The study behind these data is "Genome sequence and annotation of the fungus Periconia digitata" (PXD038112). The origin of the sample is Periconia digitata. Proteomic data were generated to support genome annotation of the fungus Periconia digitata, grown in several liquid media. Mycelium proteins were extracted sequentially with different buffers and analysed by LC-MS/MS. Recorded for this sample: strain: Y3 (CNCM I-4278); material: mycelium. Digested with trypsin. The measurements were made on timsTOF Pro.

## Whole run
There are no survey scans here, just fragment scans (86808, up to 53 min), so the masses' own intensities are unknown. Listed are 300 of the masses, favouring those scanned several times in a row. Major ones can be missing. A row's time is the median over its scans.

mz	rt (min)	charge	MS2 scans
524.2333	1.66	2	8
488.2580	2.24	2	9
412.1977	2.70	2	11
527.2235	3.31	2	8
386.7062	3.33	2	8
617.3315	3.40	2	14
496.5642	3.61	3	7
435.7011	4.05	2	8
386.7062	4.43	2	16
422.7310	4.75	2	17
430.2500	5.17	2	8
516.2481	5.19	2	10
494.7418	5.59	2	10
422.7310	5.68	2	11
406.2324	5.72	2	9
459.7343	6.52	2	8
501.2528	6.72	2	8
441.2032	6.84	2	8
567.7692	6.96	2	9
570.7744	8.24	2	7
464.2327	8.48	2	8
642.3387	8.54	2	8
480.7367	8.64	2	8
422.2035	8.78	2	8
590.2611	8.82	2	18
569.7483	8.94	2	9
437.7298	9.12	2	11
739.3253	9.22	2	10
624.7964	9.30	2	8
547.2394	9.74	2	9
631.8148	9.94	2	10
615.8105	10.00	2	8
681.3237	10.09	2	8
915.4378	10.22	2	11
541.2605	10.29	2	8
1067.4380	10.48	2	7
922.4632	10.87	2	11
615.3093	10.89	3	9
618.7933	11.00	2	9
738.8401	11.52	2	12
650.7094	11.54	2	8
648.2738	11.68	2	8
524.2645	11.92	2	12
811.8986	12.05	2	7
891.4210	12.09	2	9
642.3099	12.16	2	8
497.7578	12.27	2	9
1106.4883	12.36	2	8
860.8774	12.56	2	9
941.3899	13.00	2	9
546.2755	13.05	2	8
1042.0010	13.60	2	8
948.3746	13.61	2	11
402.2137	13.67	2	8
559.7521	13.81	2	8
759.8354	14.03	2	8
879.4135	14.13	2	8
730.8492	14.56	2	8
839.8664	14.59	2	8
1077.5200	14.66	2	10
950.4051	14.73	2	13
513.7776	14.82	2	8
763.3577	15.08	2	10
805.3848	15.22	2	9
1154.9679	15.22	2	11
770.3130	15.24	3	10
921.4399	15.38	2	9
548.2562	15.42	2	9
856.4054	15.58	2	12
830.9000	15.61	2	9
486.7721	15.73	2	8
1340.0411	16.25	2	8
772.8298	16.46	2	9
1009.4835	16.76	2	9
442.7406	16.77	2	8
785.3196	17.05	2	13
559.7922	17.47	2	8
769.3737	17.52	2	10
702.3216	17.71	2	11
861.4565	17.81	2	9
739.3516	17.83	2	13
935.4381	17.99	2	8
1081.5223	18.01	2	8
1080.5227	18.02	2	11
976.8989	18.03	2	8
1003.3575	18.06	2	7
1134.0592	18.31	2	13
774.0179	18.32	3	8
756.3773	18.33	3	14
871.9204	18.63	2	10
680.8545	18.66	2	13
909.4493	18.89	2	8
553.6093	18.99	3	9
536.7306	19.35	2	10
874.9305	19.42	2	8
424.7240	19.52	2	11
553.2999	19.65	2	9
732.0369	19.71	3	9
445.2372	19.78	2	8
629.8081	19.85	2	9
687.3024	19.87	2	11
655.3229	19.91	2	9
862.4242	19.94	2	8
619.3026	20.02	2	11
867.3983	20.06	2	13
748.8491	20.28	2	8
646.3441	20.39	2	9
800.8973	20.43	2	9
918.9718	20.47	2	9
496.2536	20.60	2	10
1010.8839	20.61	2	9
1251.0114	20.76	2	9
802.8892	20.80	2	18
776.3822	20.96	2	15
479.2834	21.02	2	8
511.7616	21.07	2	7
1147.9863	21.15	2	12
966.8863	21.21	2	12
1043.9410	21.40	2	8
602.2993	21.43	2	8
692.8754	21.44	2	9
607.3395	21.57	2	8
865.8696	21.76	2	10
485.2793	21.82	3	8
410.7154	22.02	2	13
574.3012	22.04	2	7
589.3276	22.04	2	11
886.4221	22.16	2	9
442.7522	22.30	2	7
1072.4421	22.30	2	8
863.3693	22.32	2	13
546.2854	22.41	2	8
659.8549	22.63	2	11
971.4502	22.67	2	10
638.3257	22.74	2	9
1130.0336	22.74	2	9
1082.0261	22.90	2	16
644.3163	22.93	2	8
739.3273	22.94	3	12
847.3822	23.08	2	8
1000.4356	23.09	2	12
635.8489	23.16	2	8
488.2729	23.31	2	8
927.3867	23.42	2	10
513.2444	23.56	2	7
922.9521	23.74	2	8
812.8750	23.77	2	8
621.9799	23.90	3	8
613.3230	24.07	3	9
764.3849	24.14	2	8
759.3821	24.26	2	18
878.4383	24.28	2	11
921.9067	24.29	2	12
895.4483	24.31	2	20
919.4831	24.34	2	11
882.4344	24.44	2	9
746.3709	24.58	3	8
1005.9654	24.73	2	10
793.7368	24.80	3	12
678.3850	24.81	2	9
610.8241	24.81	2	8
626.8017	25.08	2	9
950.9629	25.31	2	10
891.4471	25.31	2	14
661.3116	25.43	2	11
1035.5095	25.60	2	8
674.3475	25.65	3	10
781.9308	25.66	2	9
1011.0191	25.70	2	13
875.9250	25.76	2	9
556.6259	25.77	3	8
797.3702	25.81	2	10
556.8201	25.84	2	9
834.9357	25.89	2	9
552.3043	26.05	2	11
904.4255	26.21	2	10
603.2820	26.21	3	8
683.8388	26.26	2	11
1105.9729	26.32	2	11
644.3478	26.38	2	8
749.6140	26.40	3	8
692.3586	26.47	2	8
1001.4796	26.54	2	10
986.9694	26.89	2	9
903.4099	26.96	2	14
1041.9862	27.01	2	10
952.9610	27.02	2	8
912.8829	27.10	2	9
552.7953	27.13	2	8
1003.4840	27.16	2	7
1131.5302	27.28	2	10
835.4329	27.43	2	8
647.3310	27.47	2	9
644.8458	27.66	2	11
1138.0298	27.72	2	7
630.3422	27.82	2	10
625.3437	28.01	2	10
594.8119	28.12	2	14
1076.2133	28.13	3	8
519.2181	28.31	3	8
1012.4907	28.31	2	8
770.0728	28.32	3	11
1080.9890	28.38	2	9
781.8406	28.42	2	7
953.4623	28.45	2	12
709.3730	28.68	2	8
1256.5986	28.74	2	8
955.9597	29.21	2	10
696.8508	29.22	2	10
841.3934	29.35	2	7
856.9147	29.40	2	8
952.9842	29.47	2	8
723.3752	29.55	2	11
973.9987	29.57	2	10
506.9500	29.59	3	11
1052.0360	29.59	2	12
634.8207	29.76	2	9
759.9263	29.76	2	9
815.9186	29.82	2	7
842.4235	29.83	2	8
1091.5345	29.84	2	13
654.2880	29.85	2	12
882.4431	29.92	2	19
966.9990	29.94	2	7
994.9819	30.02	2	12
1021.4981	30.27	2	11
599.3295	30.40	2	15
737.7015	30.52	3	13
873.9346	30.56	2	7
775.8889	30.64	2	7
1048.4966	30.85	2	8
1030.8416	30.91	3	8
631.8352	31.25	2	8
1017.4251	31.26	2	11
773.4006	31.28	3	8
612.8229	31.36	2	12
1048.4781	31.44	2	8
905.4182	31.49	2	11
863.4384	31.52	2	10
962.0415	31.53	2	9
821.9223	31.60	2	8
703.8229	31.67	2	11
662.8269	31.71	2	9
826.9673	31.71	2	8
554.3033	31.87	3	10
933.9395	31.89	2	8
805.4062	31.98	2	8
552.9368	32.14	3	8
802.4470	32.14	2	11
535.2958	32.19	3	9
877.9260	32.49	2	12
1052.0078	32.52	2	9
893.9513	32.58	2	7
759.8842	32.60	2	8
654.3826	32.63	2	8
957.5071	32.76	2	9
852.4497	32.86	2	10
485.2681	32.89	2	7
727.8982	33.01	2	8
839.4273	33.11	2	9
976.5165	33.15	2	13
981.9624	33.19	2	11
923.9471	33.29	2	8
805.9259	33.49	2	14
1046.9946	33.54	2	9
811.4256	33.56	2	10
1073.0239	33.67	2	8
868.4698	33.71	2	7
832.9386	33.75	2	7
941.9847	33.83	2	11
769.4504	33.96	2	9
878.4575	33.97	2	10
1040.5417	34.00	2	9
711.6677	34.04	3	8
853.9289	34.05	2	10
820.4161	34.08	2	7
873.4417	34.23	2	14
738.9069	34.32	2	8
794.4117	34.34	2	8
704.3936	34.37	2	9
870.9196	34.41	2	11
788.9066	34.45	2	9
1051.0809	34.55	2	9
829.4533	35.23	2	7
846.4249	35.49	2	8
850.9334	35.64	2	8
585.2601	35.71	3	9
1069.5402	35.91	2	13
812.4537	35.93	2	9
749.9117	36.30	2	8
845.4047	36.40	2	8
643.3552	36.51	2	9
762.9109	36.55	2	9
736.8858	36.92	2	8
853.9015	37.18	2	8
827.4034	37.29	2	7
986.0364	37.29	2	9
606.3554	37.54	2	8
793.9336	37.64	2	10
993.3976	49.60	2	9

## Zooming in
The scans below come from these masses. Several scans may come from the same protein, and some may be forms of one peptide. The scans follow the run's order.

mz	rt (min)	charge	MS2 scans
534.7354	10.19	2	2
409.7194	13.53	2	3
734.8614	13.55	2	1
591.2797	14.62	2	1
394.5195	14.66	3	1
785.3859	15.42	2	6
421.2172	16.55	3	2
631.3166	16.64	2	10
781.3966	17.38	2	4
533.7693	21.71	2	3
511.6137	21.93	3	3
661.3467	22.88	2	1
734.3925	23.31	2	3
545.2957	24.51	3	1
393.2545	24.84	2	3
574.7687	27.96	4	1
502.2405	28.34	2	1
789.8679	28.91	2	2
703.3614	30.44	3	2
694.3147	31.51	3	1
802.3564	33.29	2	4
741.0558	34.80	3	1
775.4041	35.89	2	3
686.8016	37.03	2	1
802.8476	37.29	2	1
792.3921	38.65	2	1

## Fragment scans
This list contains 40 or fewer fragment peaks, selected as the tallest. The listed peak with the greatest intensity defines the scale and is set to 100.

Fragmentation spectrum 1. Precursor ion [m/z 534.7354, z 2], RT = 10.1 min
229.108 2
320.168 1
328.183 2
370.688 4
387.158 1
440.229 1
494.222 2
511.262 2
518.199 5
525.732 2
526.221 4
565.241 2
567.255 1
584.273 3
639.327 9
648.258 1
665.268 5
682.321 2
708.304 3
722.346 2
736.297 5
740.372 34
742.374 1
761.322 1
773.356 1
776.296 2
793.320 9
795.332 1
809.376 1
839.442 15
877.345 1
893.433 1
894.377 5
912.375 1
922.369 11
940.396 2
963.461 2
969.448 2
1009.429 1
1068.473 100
Peptide: RDDMFAGEK [firm]
Source protein: Glucose-6-phosphate isomerase (PDIGIT_LOCUS10794, A0A9W4UKJ0)
Fragment annotation:
387.158 → b3
518.199 → b4
525.732 → prec-H2O^2
526.221 → prec-NH3^2
665.268 → b5
682.321 → y6
708.304 → a6
736.297 → b6
776.296 → b7-NH3
793.320 → b7
894.377 → y8-H2O
912.375 → y8
922.369 → b8
1068.473 → prec

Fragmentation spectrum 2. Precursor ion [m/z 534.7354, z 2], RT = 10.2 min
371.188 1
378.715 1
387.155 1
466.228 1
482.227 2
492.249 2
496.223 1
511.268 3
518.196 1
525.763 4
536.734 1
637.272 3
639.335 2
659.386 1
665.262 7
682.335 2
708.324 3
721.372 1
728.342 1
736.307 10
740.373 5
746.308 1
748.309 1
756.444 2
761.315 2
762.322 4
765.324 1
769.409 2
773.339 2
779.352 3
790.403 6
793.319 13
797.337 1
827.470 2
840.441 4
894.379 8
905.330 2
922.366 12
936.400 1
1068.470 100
Same precursor as scan 1 and at about the same time. The peaks in common include scan 1's b3, b4, b5, b6, b7 and b8.
Peptide: RDDMFAGEK [firm]
Source protein: Glucose-6-phosphate isomerase (PDIGIT_LOCUS10794, A0A9W4UKJ0)
Fragment annotation:
387.155 → b3
518.196 → b4
637.272 → a5
665.262 → b5
736.307 → b6
765.324 → a7
793.319 → b7
797.337 → y7
905.330 → b8-NH3
922.366 → b8
1068.470 → prec

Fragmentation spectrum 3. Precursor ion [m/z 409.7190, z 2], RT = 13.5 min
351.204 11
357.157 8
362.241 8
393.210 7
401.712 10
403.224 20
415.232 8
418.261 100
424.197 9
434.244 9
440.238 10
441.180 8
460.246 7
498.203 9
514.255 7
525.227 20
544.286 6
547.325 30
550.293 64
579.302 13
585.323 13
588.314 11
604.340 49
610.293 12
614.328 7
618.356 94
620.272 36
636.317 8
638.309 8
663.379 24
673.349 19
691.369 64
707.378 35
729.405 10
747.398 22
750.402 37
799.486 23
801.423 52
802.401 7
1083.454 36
Peptide: AEALMVGK [firm]
Source protein: Glucose-6-phosphate isomerase (PDIGIT_LOCUS10794, A0A9W4UKJ0)
Fragment annotation:
434.244 → y4
547.325 → y5
618.356 → y6
729.405 → y7-H2O
747.398 → y7

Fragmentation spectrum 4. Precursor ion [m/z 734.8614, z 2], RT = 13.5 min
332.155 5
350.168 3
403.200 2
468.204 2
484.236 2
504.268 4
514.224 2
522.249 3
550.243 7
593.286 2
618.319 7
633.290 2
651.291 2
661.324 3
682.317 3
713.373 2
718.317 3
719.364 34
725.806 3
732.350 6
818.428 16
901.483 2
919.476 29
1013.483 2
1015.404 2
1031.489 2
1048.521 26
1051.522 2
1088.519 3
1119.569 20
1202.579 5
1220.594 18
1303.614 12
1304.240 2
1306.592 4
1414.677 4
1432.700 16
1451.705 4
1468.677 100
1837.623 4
Peptide: FTTAETVTNANTAK [firm]
Source protein: Glucose-6-phosphate isomerase (PDIGIT_LOCUS10794, A0A9W4UKJ0)
Fragment annotation:
332.155 → b3-H2O
350.168 → b3
403.200 → b4-H2O
504.268 → y5
522.249 → a5
550.243 → b5
618.319 → y6
633.290 → b6-H2O
651.291 → b6
661.324 → y13^2
719.364 → y7
732.350 → b7-H2O
818.428 → y8
901.483 → y9-H2O
919.476 → y9
1031.489 → y10-NH3
1048.521 → y10
1119.569 → y11
1202.579 → y12-H2O
1220.594 → y12
1303.614 → y13-H2O

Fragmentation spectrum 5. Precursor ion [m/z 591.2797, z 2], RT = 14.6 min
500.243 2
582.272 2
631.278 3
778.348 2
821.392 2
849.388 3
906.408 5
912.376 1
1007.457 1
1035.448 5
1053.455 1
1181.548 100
Against scan 1, this peptide measures about 113.09 Da heavier. Recurring here: that scan's y8. Shifted by that mass: scan 1's b3 to 500.243 (b4 here), b4 to 631.278 (b5 here), b5 to 778.348 (b6 here), b6 to 849.388 (b7 here), b7 to 906.408 (b8 here).
Peptide: LRDDMFAGEK [firm]
Source protein: Glucose-6-phosphate isomerase (PDIGIT_LOCUS10794, A0A9W4UKJ0)
Fragment annotation:
500.243 → b4
582.272 → prec-H2O^2
631.278 → b5
778.348 → b6
821.392 → a7
849.388 → b7
906.408 → b8
912.376 → y8
1007.457 → a9
1035.448 → b9
1181.548 → prec

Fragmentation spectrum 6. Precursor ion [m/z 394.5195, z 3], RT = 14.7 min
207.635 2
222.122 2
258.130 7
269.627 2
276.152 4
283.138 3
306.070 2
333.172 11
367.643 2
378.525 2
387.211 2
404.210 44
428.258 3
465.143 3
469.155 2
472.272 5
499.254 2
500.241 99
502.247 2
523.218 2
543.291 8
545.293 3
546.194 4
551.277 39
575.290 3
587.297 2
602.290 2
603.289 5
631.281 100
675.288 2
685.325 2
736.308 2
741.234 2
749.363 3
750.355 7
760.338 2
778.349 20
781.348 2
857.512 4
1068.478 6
The same neutral mass as scan 5, at another charge and at about the same time. Recurring here: scan 5's b4, b5 and b6.
Peptide: LRDDMFAGEK [firm]
Source protein: Glucose-6-phosphate isomerase (PDIGIT_LOCUS10794, A0A9W4UKJ0)
Fragment annotation:
276.152 → y2
333.172 → y3
404.210 → y4
500.241 → b4
551.277 → y5
603.289 → a5
631.281 → b5
750.355 → a6
760.338 → b6-H2O
778.349 → b6

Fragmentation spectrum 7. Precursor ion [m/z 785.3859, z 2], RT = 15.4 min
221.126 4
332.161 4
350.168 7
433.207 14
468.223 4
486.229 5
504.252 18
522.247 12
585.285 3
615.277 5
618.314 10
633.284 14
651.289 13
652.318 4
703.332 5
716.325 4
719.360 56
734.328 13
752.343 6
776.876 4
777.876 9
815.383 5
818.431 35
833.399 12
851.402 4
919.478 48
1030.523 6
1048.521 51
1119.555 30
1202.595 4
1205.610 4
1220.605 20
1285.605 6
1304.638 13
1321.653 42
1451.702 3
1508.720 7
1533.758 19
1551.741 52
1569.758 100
Against scan 4, the neutral mass is about 101.05 Da heavier. Shared peaks include scan 4's y6, y7, y8, y9, y10, y11 and y12. Moved by the same mass: that scan's b5 to 651.289 (b6 here), b6 to 752.343 (b7 here).
Peptide: TFTTAETVTNANTAK [firm]
Source protein: Glucose-6-phosphate isomerase (PDIGIT_LOCUS10794, A0A9W4UKJ0)
Fragment annotation:
221.126 → a2
332.161 → b3-H2O
350.168 → b3
433.207 → b4-H2O
522.247 → b5
618.314 → y6
633.284 → b6-H2O
651.289 → b6
652.318 → y13-H2O^2
719.360 → y7
734.328 → b7-H2O
752.343 → b7
776.876 → prec-NH3^2
818.431 → y8
833.399 → b8-H2O
851.402 → b8
919.478 → y9
1030.523 → y10-H2O
1048.521 → y10
1119.555 → y11
1202.595 → y12-H2O
1220.605 → y12
1304.638 → y13-NH3
1321.653 → y13
1451.702 → y14-NH3
1569.758 → prec

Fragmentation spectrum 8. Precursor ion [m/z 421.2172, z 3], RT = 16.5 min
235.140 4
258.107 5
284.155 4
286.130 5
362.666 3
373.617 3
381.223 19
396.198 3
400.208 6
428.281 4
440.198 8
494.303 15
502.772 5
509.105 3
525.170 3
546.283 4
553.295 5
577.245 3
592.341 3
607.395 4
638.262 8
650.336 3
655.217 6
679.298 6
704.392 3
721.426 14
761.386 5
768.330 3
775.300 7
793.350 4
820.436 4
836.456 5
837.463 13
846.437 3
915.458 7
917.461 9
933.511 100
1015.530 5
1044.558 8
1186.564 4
Peptide: AEGAPDNLIPHK [firm]
Source protein: Glucose-6-phosphate isomerase (PDIGIT_LOCUS10794, A0A9W4UKJ0)
Fragment annotation:
258.107 → b3
381.223 → y3
494.303 → y4
502.772 → y9^2
553.295 → int(PDNLI)
607.395 → y5
704.392 → y6-NH3
721.426 → y6
836.456 → y7
933.511 → y8
1044.558 → y10-NH3

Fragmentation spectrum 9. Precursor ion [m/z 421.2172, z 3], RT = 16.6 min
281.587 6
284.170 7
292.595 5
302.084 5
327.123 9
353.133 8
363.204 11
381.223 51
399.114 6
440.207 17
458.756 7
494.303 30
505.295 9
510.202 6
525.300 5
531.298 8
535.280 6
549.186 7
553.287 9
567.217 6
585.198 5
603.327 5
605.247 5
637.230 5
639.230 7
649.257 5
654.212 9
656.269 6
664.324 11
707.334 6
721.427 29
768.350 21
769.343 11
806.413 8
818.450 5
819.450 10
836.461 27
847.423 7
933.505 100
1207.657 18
Same precursor as scan 8 and at about the same time. Shared peaks include that scan's y3, y4, y6, y7 and y8.
Peptide: AEGAPDNLIPHK [firm]
Source protein: Glucose-6-phosphate isomerase (PDIGIT_LOCUS10794, A0A9W4UKJ0)
Fragment annotation:
284.170 → y2
381.223 → y3
458.756 → y8-NH3^2
494.303 → y4
531.298 → y10^2
721.427 → y6
768.350 → b8
818.450 → y7-H2O
819.450 → y7-NH3
836.461 → y7
933.505 → y8

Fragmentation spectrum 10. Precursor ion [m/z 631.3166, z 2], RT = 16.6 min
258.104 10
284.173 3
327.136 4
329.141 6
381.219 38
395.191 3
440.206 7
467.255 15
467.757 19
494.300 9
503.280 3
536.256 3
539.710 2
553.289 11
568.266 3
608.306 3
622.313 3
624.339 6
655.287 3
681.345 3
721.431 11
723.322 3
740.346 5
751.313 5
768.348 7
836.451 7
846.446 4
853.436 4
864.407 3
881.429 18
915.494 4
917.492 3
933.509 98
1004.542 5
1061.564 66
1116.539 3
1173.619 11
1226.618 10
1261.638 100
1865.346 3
The same neutral mass as scan 8, in a different charge state and at about the same time. Recurring here: that scan's b3, y3, y4, y6, y7 and y8.
Peptide: AEGAPDNLIPHK [good]
Source protein: Glucose-6-phosphate isomerase (PDIGIT_LOCUS10794, A0A9W4UKJ0)
Fragment annotation:
258.104 → b3
284.173 → y2
329.141 → b4
381.219 → y3
440.206 → int(PDNL)
467.255 → y8^2
494.300 → y4
553.289 → int(PDNLI)
622.313 → prec-H2O^2
721.431 → y6
740.346 → a8
751.313 → b8-NH3
768.348 → b8
836.451 → y7
853.436 → a9
864.407 → b9-NH3
881.429 → b9
915.494 → y8-H2O
933.509 → y8
1004.542 → y9
1061.564 → y10
1261.638 → prec

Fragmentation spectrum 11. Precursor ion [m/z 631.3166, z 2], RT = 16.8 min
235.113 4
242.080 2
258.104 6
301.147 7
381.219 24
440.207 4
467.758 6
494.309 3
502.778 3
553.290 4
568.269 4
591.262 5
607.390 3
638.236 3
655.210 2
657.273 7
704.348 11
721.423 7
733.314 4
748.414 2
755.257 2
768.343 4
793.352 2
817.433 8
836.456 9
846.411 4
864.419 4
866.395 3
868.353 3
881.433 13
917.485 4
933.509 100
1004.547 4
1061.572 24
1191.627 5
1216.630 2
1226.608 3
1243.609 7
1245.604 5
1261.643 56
The same precursor as scan 10 and at about the same time. Shared peaks include scan 10's b9, y3, y4, y6, y7, y8, y9 and y10.
Peptide: AEGAPDNLIPHK [good]
Source protein: Glucose-6-phosphate isomerase (PDIGIT_LOCUS10794, A0A9W4UKJ0)
Fragment annotation:
258.104 → b3
381.219 → y3
494.309 → y4
502.778 → y9^2
607.390 → y5
638.236 → b7-NH3
721.423 → y6
768.343 → b8
836.456 → y7
864.419 → b9-NH3
881.433 → b9
933.509 → y8
1004.547 → y9
1061.572 → y10
1261.643 → prec

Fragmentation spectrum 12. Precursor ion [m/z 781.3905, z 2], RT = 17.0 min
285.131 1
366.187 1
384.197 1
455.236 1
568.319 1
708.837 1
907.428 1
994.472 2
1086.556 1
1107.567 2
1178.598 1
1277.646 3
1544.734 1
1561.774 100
Peptide: HFVALSTNESEVTK [good]
Source protein: Glucose-6-phosphate isomerase (PDIGIT_LOCUS10794, A0A9W4UKJ0)
Fragment annotation:
285.131 → b2
366.187 → b3-H2O
384.197 → b3
455.236 → b4
568.319 → b5
907.428 → y8
994.472 → y9
1178.598 → y11
1277.646 → y12
1561.774 → prec

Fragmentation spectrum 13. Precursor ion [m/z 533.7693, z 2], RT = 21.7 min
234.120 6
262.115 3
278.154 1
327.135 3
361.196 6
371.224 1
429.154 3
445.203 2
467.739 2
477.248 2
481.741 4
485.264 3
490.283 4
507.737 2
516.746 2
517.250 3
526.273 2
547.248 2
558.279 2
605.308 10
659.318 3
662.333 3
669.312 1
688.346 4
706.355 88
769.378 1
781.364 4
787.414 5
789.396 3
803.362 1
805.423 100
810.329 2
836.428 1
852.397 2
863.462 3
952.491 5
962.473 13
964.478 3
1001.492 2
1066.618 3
Peptide: NFVTDETLK [firm]
Source protein: Glucose-6-phosphate isomerase (PDIGIT_LOCUS10794, A0A9W4UKJ0)
Fragment annotation:
234.120 → a2
262.115 → b2
445.203 → b4-NH3
467.739 → y8-H2O^2
490.283 → y4
605.308 → y5
688.346 → y6-H2O
706.355 → y6
787.414 → y7-H2O
805.423 → y7
952.491 → y8

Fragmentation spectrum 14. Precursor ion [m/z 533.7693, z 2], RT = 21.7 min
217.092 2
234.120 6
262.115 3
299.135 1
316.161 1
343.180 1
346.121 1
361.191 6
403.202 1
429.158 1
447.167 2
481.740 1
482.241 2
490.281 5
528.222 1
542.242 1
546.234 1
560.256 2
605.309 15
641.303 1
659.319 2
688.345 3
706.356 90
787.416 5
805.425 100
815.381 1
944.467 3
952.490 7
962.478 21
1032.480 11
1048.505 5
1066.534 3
The same precursor as scan 13 and at about the same time. Shared peaks include scan 13's b2, y4, y5, y6, y7 and y8.
Peptide: NFVTDETLK [firm]
Source protein: Glucose-6-phosphate isomerase (PDIGIT_LOCUS10794, A0A9W4UKJ0)
Fragment annotation:
234.120 → a2
262.115 → b2
346.121 → int(TDE)
447.167 → int(TDET)
490.281 → y4
605.309 → y5
688.345 → y6-H2O
706.356 → y6
787.416 → y7-H2O
805.425 → y7
952.490 → y8
1066.534 → prec

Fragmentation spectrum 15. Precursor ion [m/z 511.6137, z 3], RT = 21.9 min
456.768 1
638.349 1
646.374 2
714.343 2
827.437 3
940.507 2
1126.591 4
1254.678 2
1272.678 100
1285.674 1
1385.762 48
Peptide: FLGNRPTTSILADK [tentative]
Source protein: Glucose-6-phosphate isomerase (PDIGIT_LOCUS10794, A0A9W4UKJ0), if the peptide is right
Fragment annotation:
646.374 → y6
1254.678 → b12-NH3
1272.678 → y12
1385.762 → y13

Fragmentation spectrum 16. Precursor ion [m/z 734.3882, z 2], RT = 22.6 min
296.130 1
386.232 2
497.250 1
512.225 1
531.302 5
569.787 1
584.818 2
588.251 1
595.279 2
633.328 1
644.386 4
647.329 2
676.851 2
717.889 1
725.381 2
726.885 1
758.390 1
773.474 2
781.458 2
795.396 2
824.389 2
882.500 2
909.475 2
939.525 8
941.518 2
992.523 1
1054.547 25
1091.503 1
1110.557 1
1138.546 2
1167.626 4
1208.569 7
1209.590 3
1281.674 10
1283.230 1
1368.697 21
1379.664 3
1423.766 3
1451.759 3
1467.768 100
Peptide: VSNIDGTHIAEALK [firm]
Source protein: Glucose-6-phosphate isomerase (PDIGIT_LOCUS10794, A0A9W4UKJ0)
Fragment annotation:
512.225 → b5-NH3
531.302 → y5
644.386 → y6
725.381 → prec-H2O^2
781.458 → y7
824.389 → b8
882.500 → y8
939.525 → y9
1054.547 → y10
1167.626 → y11
1208.569 → b12
1281.674 → y12
1368.697 → y13
1467.768 → prec

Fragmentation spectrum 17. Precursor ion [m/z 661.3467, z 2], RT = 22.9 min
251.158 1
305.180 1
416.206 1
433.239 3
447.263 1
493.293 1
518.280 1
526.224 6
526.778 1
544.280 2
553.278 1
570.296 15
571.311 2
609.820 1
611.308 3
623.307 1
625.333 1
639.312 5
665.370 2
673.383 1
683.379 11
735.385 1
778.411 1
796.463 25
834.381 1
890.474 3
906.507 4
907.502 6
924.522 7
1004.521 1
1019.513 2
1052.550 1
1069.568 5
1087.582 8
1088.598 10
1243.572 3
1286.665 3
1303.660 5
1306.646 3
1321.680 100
Peptide: SFYQLLHQGTK [firm]
Source protein: Glucose-6-phosphate isomerase (PDIGIT_LOCUS10794, A0A9W4UKJ0)
Fragment annotation:
305.180 → y3
433.239 → y4
526.224 → b4
570.296 → y5
639.312 → b5
665.370 → y6-H2O
683.379 → y6
796.463 → y7
906.507 → y8-H2O
907.502 → y8-NH3
924.522 → y8
1069.568 → y9-H2O
1087.582 → y9
1321.680 → prec

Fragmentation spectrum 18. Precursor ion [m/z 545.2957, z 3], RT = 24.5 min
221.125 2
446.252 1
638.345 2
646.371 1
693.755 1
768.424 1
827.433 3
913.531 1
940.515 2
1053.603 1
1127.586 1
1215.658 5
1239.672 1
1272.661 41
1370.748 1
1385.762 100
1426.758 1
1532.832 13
Peptide: TFLGNRPTTSILADK [good]
Source protein: Glucose-6-phosphate isomerase (PDIGIT_LOCUS10794, A0A9W4UKJ0)
Fragment annotation:
221.125 → a2
446.252 → y4
646.371 → y6
1215.658 → y11
1385.762 → y13
1532.832 → y14

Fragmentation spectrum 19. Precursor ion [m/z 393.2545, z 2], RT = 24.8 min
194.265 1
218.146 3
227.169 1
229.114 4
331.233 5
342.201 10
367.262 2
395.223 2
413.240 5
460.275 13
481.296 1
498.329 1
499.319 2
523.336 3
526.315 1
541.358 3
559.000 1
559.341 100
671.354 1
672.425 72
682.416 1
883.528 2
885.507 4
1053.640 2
Peptide: LLVELAK [firm]
Source protein: Glucose-6-phosphate isomerase (PDIGIT_LOCUS10794, A0A9W4UKJ0)
Fragment annotation:
218.146 → y2
331.233 → y3
342.201 → int(LVE)
413.240 → int(VELA)
460.275 → y4
559.341 → y5
672.425 → y6

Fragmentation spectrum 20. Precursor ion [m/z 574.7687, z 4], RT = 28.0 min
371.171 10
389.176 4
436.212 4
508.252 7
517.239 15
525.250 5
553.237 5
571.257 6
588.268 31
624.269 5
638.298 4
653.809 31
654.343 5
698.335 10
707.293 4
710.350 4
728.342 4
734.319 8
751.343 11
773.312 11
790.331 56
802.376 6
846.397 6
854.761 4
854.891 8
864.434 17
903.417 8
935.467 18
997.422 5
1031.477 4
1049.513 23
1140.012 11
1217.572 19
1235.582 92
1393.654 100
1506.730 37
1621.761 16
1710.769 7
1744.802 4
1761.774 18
Peptide: PGFSQASDLSAWNALQDHHSK [firm]
Source protein: Glucose-6-phosphate isomerase (PDIGIT_LOCUS10794, A0A9W4UKJ0)
Fragment annotation:
371.171 → b4-H2O
389.176 → b4
436.212 → y11^3
508.252 → y4
517.239 → b5
525.250 → y9^2
571.257 → b6-NH3
588.268 → b6
653.809 → y11^2
734.319 → y6-NH3
751.343 → y6
773.312 → b8-NH3
790.331 → b8
802.376 → y14-H2O^2
846.397 → y15-NH3^2
854.891 → y15^2
864.434 → y7
903.417 → b9
935.467 → y8
1031.477 → y9-H2O
1049.513 → y9
1217.572 → y10-H2O
1235.582 → y10
1393.654 → y12
1506.730 → y13
1621.761 → y14

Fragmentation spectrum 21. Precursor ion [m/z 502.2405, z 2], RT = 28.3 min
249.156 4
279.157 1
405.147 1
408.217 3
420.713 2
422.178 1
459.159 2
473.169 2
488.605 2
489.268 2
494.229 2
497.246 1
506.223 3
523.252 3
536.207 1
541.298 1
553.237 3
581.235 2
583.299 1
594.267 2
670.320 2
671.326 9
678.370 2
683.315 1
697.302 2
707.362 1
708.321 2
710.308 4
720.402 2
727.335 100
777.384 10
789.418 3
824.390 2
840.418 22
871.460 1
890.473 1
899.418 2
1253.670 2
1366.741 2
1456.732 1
Peptide: YIGFDNFK [firm]
Source protein: Glucose-6-phosphate isomerase (PDIGIT_LOCUS10794, A0A9W4UKJ0)
Fragment annotation:
249.156 → a2
408.217 → y3
420.713 → y7^2
506.223 → y4-NH3
523.252 → y4
670.320 → y5
710.308 → b6
727.335 → y6
840.418 → y7

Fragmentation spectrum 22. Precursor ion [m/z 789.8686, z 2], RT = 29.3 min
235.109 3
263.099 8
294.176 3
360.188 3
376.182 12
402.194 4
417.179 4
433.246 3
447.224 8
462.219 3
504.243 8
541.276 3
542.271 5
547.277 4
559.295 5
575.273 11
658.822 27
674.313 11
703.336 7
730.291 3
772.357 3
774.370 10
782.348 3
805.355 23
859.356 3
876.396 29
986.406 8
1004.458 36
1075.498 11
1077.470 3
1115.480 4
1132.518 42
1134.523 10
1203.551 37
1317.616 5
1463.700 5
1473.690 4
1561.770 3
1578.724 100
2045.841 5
Peptide: DFLAGAQAMDQHFK [firm]
Source protein: Glucose-6-phosphate isomerase (PDIGIT_LOCUS10794, A0A9W4UKJ0)
Fragment annotation:
235.109 → a2
263.099 → b2
294.176 → y2
376.182 → b3
447.224 → b4
504.243 → b5
542.271 → y4-NH3
559.295 → y4
575.273 → b6
658.822 → y12^2
674.313 → y5
703.336 → b7
774.370 → b8
805.355 → y6
859.356 → y7-NH3
876.396 → y7
1004.458 → y8
1075.498 → y9
1115.480 → y10-NH3
1132.518 → y10
1203.551 → y11
1463.700 → y13
1578.724 → prec

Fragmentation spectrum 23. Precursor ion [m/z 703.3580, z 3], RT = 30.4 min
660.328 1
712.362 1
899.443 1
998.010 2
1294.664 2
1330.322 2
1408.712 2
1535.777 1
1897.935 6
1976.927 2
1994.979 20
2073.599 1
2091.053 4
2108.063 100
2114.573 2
Peptide: IPTDFILAAQSHNPVENNK [tentative]
Source protein: Glucose-6-phosphate isomerase (PDIGIT_LOCUS10794, A0A9W4UKJ0), if the peptide is right
Fragment annotation:
998.010 → y18^2
1294.664 → b12
1408.712 → b13
1897.935 → y17
1994.979 → y18
2108.063 → prec

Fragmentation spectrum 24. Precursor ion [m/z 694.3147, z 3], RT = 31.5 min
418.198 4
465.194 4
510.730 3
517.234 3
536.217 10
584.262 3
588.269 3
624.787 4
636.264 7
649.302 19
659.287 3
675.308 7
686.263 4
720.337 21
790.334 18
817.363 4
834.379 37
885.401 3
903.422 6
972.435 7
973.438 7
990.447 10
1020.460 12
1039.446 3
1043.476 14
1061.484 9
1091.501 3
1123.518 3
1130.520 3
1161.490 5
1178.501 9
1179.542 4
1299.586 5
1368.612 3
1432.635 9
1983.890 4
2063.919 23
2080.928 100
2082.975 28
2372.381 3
Against scan 20, this peptide measures about 215.12 Da lighter. Shared peaks include scan 20's b5, b6, b8 and b9. Shifted by that mass: that scan's y6 to 536.217 (y4 here), y7 to 649.302 (y5 here), y8 to 720.337 (y6 here), y9 to 834.379 (y7 here), y10 to 1020.460 (y8 here).
Peptide: PGFSQASDLSAWNALQDHH [firm]
Source protein: Glucose-6-phosphate isomerase (PDIGIT_LOCUS10794, A0A9W4UKJ0)
Fragment annotation:
510.730 → y8^2
517.234 → b5
536.217 → y4
588.269 → b6
649.302 → y5
675.308 → b7
720.337 → y6
790.334 → b8
817.363 → y7-NH3
834.379 → y7
885.401 → b9-H2O
903.422 → b9
972.435 → b10-H2O
973.438 → b10-H2O isotope
990.447 → b10
1020.460 → y8
1043.476 → b11-H2O
1061.484 → b11
1091.501 → y9
1161.490 → y10-NH3
1432.635 → b14
1983.890 → y18
2080.928 → prec

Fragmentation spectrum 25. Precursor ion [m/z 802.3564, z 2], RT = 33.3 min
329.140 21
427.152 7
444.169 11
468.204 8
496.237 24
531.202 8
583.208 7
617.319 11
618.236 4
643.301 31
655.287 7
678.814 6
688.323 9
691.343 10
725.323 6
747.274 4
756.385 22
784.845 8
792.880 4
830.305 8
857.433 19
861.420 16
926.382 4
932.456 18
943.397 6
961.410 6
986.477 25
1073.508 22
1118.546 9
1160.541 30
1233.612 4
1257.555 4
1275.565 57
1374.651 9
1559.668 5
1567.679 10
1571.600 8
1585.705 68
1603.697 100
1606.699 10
Peptide: NDVDSSETLFDFSK [firm]
Source protein: Glucose-6-phosphate isomerase (PDIGIT_LOCUS10794, A0A9W4UKJ0)
Fragment annotation:
329.140 → b3
444.169 → b4
496.237 → y4
531.202 → b5
618.236 → b6
643.301 → y5
678.814 → y12-H2O^2
747.274 → b7
756.385 → y6
830.305 → b8-H2O
857.433 → y7
943.397 → b9-H2O
961.410 → b9
986.477 → y8
1073.508 → y9
1160.541 → y10
1257.555 → y11-H2O
1275.565 → y11
1603.697 → prec

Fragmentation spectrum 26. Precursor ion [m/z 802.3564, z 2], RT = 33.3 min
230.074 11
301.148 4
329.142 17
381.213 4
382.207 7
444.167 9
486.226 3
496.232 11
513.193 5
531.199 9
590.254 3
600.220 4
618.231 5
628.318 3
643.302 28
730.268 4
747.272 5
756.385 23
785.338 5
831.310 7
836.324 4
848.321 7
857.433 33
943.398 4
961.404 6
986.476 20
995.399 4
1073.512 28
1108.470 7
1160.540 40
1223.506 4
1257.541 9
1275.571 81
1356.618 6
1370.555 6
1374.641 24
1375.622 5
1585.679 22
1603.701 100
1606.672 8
Same precursor as scan 25 and at about the same time. Shared peaks include scan 25's y4, y5, y6, y7, y8, y9, y10 and y11.
Peptide: NDVDSSETLFDFSK [firm]
Source protein: Glucose-6-phosphate isomerase (PDIGIT_LOCUS10794, A0A9W4UKJ0)
Fragment annotation:
230.074 → b2
301.148 → a3
329.142 → b3
381.213 → y3
444.167 → b4
496.232 → y4
513.193 → b5-H2O
531.199 → b5
600.220 → b6-H2O
618.231 → b6
643.302 → y5
747.272 → b7
756.385 → y6
848.321 → b8
857.433 → y7
943.398 → b9-H2O
961.404 → b9
986.476 → y8
1073.512 → y9
1108.470 → b10
1160.540 → y10
1223.506 → b11
1257.541 → y11-H2O
1275.571 → y11
1356.618 → y12-H2O
1370.555 → b12
1374.641 → y12
1603.701 → prec

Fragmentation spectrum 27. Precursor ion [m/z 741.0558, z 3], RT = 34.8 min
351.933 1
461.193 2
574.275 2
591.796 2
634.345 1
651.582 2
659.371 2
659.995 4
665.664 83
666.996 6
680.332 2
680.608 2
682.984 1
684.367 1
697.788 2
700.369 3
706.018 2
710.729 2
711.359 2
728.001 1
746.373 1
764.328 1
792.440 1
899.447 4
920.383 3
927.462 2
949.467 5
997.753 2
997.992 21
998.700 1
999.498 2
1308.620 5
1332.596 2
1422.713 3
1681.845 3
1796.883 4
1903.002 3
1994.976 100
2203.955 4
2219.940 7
Peptide: LIPTDFILAAQSHNPVENNK [good]
Source protein: Glucose-6-phosphate isomerase (PDIGIT_LOCUS10794, A0A9W4UKJ0)
Fragment annotation:
665.664 → y18^3
711.359 → y13^2
949.467 → y17^2
997.992 → y18^2
1308.620 → y12
1681.845 → y15
1796.883 → y16
1994.976 → y18

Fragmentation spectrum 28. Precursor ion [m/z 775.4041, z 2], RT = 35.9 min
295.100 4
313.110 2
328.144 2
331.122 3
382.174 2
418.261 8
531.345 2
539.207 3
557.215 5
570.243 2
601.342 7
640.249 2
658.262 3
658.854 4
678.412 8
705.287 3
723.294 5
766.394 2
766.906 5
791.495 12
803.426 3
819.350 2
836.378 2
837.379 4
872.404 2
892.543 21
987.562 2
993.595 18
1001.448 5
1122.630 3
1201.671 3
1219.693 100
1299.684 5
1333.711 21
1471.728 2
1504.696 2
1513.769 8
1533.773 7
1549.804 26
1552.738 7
Peptide: ESNPETTLFLIASK [firm]
Source protein: Glucose-6-phosphate isomerase (PDIGIT_LOCUS10794, A0A9W4UKJ0)
Fragment annotation:
313.110 → b3-H2O
331.122 → b3
418.261 → y4
531.345 → y5
539.207 → b5-H2O
557.215 → b5
601.342 → y11-H2O^2
640.249 → b6-H2O
658.262 → b6
658.854 → y12-NH3^2
678.412 → y6
766.394 → prec-H2O^2
791.495 → y7
892.543 → y8
993.595 → y9
1001.448 → b9-H2O
1122.630 → y10
1201.671 → y11-H2O
1219.693 → y11
1549.804 → prec

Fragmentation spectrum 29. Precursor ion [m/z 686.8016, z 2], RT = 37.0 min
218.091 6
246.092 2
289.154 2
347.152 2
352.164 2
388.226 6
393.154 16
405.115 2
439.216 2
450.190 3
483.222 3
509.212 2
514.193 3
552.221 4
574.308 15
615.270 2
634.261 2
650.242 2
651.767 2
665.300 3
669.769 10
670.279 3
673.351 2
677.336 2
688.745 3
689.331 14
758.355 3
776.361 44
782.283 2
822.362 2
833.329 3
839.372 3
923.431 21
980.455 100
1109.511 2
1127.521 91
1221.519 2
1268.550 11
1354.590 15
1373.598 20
Peptide: NMFGFSDWVGGR [firm]
Source protein: Glucose-6-phosphate isomerase (PDIGIT_LOCUS10794, A0A9W4UKJ0)
Fragment annotation:
218.091 → a2
246.092 → b2
352.164 → int(FGF)
388.226 → y4
393.154 → b3
574.308 → y5
689.331 → y6
758.355 → y7-H2O
776.361 → y7
782.283 → b7-NH3
923.431 → y8
980.455 → y9
1109.511 → y10-H2O
1127.521 → y10

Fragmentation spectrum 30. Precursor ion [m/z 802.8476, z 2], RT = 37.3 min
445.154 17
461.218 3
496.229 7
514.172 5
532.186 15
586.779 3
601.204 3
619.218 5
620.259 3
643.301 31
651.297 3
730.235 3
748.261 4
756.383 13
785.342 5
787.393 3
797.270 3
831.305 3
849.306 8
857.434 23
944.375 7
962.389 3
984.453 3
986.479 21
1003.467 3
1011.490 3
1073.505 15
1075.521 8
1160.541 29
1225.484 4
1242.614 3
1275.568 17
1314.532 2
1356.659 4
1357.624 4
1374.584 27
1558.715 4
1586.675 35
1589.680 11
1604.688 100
Against scan 25, this peptide measures about 0.98 Da heavier. The peaks in common include scan 25's y5, y6, y7, y8, y9, y10 and y11. Moved by the same mass: scan 25's b4 to 445.154, b5 to 532.186, b6 to 619.218, b7 to 748.261, b9 to 962.389.
Peptide: N(deam)DVDSSETLFDFSK [firm]
Source protein: Glucose-6-phosphate isomerase (PDIGIT_LOCUS10794, A0A9W4UKJ0)
Fragment annotation:
445.154 → b4
514.172 → b5-H2O
532.186 → b5
601.204 → b6-H2O
619.218 → b6
643.301 → y5
748.261 → b7
756.383 → y6
849.306 → b8
857.434 → y7
944.375 → b9-H2O
962.389 → b9
986.479 → y8
1073.505 → y9
1160.541 → y10
1275.568 → y11
1604.688 → prec

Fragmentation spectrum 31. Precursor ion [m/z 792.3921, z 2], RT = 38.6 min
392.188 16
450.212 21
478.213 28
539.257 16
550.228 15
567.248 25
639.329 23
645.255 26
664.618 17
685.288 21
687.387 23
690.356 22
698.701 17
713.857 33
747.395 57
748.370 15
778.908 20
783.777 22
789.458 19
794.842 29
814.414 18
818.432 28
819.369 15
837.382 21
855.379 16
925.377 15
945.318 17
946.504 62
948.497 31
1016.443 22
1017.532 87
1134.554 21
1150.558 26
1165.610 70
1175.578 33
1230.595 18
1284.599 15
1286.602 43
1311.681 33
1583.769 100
Peptide: ASNFFAQAEALMVGK [good]
Source protein: Glucose-6-phosphate isomerase (PDIGIT_LOCUS10794, A0A9W4UKJ0)
Fragment annotation:
539.257 → a5
550.228 → b5-NH3
567.248 → b5
747.395 → y7
748.370 → y14-NH3^2
818.432 → y8
819.369 → b8-H2O
837.382 → b8
946.504 → y9
1017.532 → y10
1150.558 → b11
1311.681 → y12
1583.769 → prec

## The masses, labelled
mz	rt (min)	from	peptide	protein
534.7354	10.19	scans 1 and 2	RDDMFAGEK	Glucose-6-phosphate isomerase (A0A9W4UKJ0)
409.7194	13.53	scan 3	AEALMVGK	Glucose-6-phosphate isomerase (A0A9W4UKJ0)
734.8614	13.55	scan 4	FTTAETVTNANTAK	Glucose-6-phosphate isomerase (A0A9W4UKJ0)
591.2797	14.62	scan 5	LRDDMFAGEK	Glucose-6-phosphate isomerase (A0A9W4UKJ0)
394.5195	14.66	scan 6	LRDDMFAGEK	Glucose-6-phosphate isomerase (A0A9W4UKJ0)
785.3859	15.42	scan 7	TFTTAETVTNANTAK	Glucose-6-phosphate isomerase (A0A9W4UKJ0)
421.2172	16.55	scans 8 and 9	AEGAPDNLIPHK	Glucose-6-phosphate isomerase (A0A9W4UKJ0)
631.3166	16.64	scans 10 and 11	AEGAPDNLIPHK	Glucose-6-phosphate isomerase (A0A9W4UKJ0)
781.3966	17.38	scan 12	HFVALSTNESEVTK	Glucose-6-phosphate isomerase (A0A9W4UKJ0)
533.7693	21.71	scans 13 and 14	NFVTDETLK	Glucose-6-phosphate isomerase (A0A9W4UKJ0)
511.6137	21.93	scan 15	FLGNRPTTSILADK (uncertain)	Glucose-6-phosphate isomerase (A0A9W4UKJ0), if the peptide is right
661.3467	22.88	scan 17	SFYQLLHQGTK	Glucose-6-phosphate isomerase (A0A9W4UKJ0)
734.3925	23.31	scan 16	VSNIDGTHIAEALK	Glucose-6-phosphate isomerase (A0A9W4UKJ0)
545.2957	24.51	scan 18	TFLGNRPTTSILADK	Glucose-6-phosphate isomerase (A0A9W4UKJ0)
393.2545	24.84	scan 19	LLVELAK	Glucose-6-phosphate isomerase (A0A9W4UKJ0)
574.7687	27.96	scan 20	PGFSQASDLSAWNALQDHHSK	Glucose-6-phosphate isomerase (A0A9W4UKJ0)
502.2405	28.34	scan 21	YIGFDNFK	Glucose-6-phosphate isomerase (A0A9W4UKJ0)
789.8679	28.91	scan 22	DFLAGAQAMDQHFK	Glucose-6-phosphate isomerase (A0A9W4UKJ0)
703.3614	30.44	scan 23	IPTDFILAAQSHNPVENNK (uncertain)	Glucose-6-phosphate isomerase (A0A9W4UKJ0), if the peptide is right
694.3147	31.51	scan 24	PGFSQASDLSAWNALQDHH	Glucose-6-phosphate isomerase (A0A9W4UKJ0)
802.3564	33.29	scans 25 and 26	NDVDSSETLFDFSK	Glucose-6-phosphate isomerase (A0A9W4UKJ0)
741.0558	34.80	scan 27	LIPTDFILAAQSHNPVENNK	Glucose-6-phosphate isomerase (A0A9W4UKJ0)
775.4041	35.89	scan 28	ESNPETTLFLIASK	Glucose-6-phosphate isomerase (A0A9W4UKJ0)
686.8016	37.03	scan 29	NMFGFSDWVGGR	Glucose-6-phosphate isomerase (A0A9W4UKJ0)
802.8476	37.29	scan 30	N(deam)DVDSSETLFDFSK	Glucose-6-phosphate isomerase (A0A9W4UKJ0)
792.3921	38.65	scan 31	ASNFFAQAEALMVGK	Glucose-6-phosphate isomerase (A0A9W4UKJ0)

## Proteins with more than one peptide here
- Scans 1, 2, 3, 4, 5, 6, 7, 8, 9, 10, 11, 12, 13, 14, 16, 17, 18, 19, 20, 21, 22, 24, 25, 26, 27, 28, 29, 30 and 31: 21 peptides of Glucose-6-phosphate isomerase (PDIGIT_LOCUS10794, A0A9W4UKJ0). These scans cover residues 2-22, 49-78, 85-94, 189-231, 246-259, 266-277, 291-312, 394-424, 430-444 and 451-477 of its 551 residues. Scans 15 and 23 may belong here too.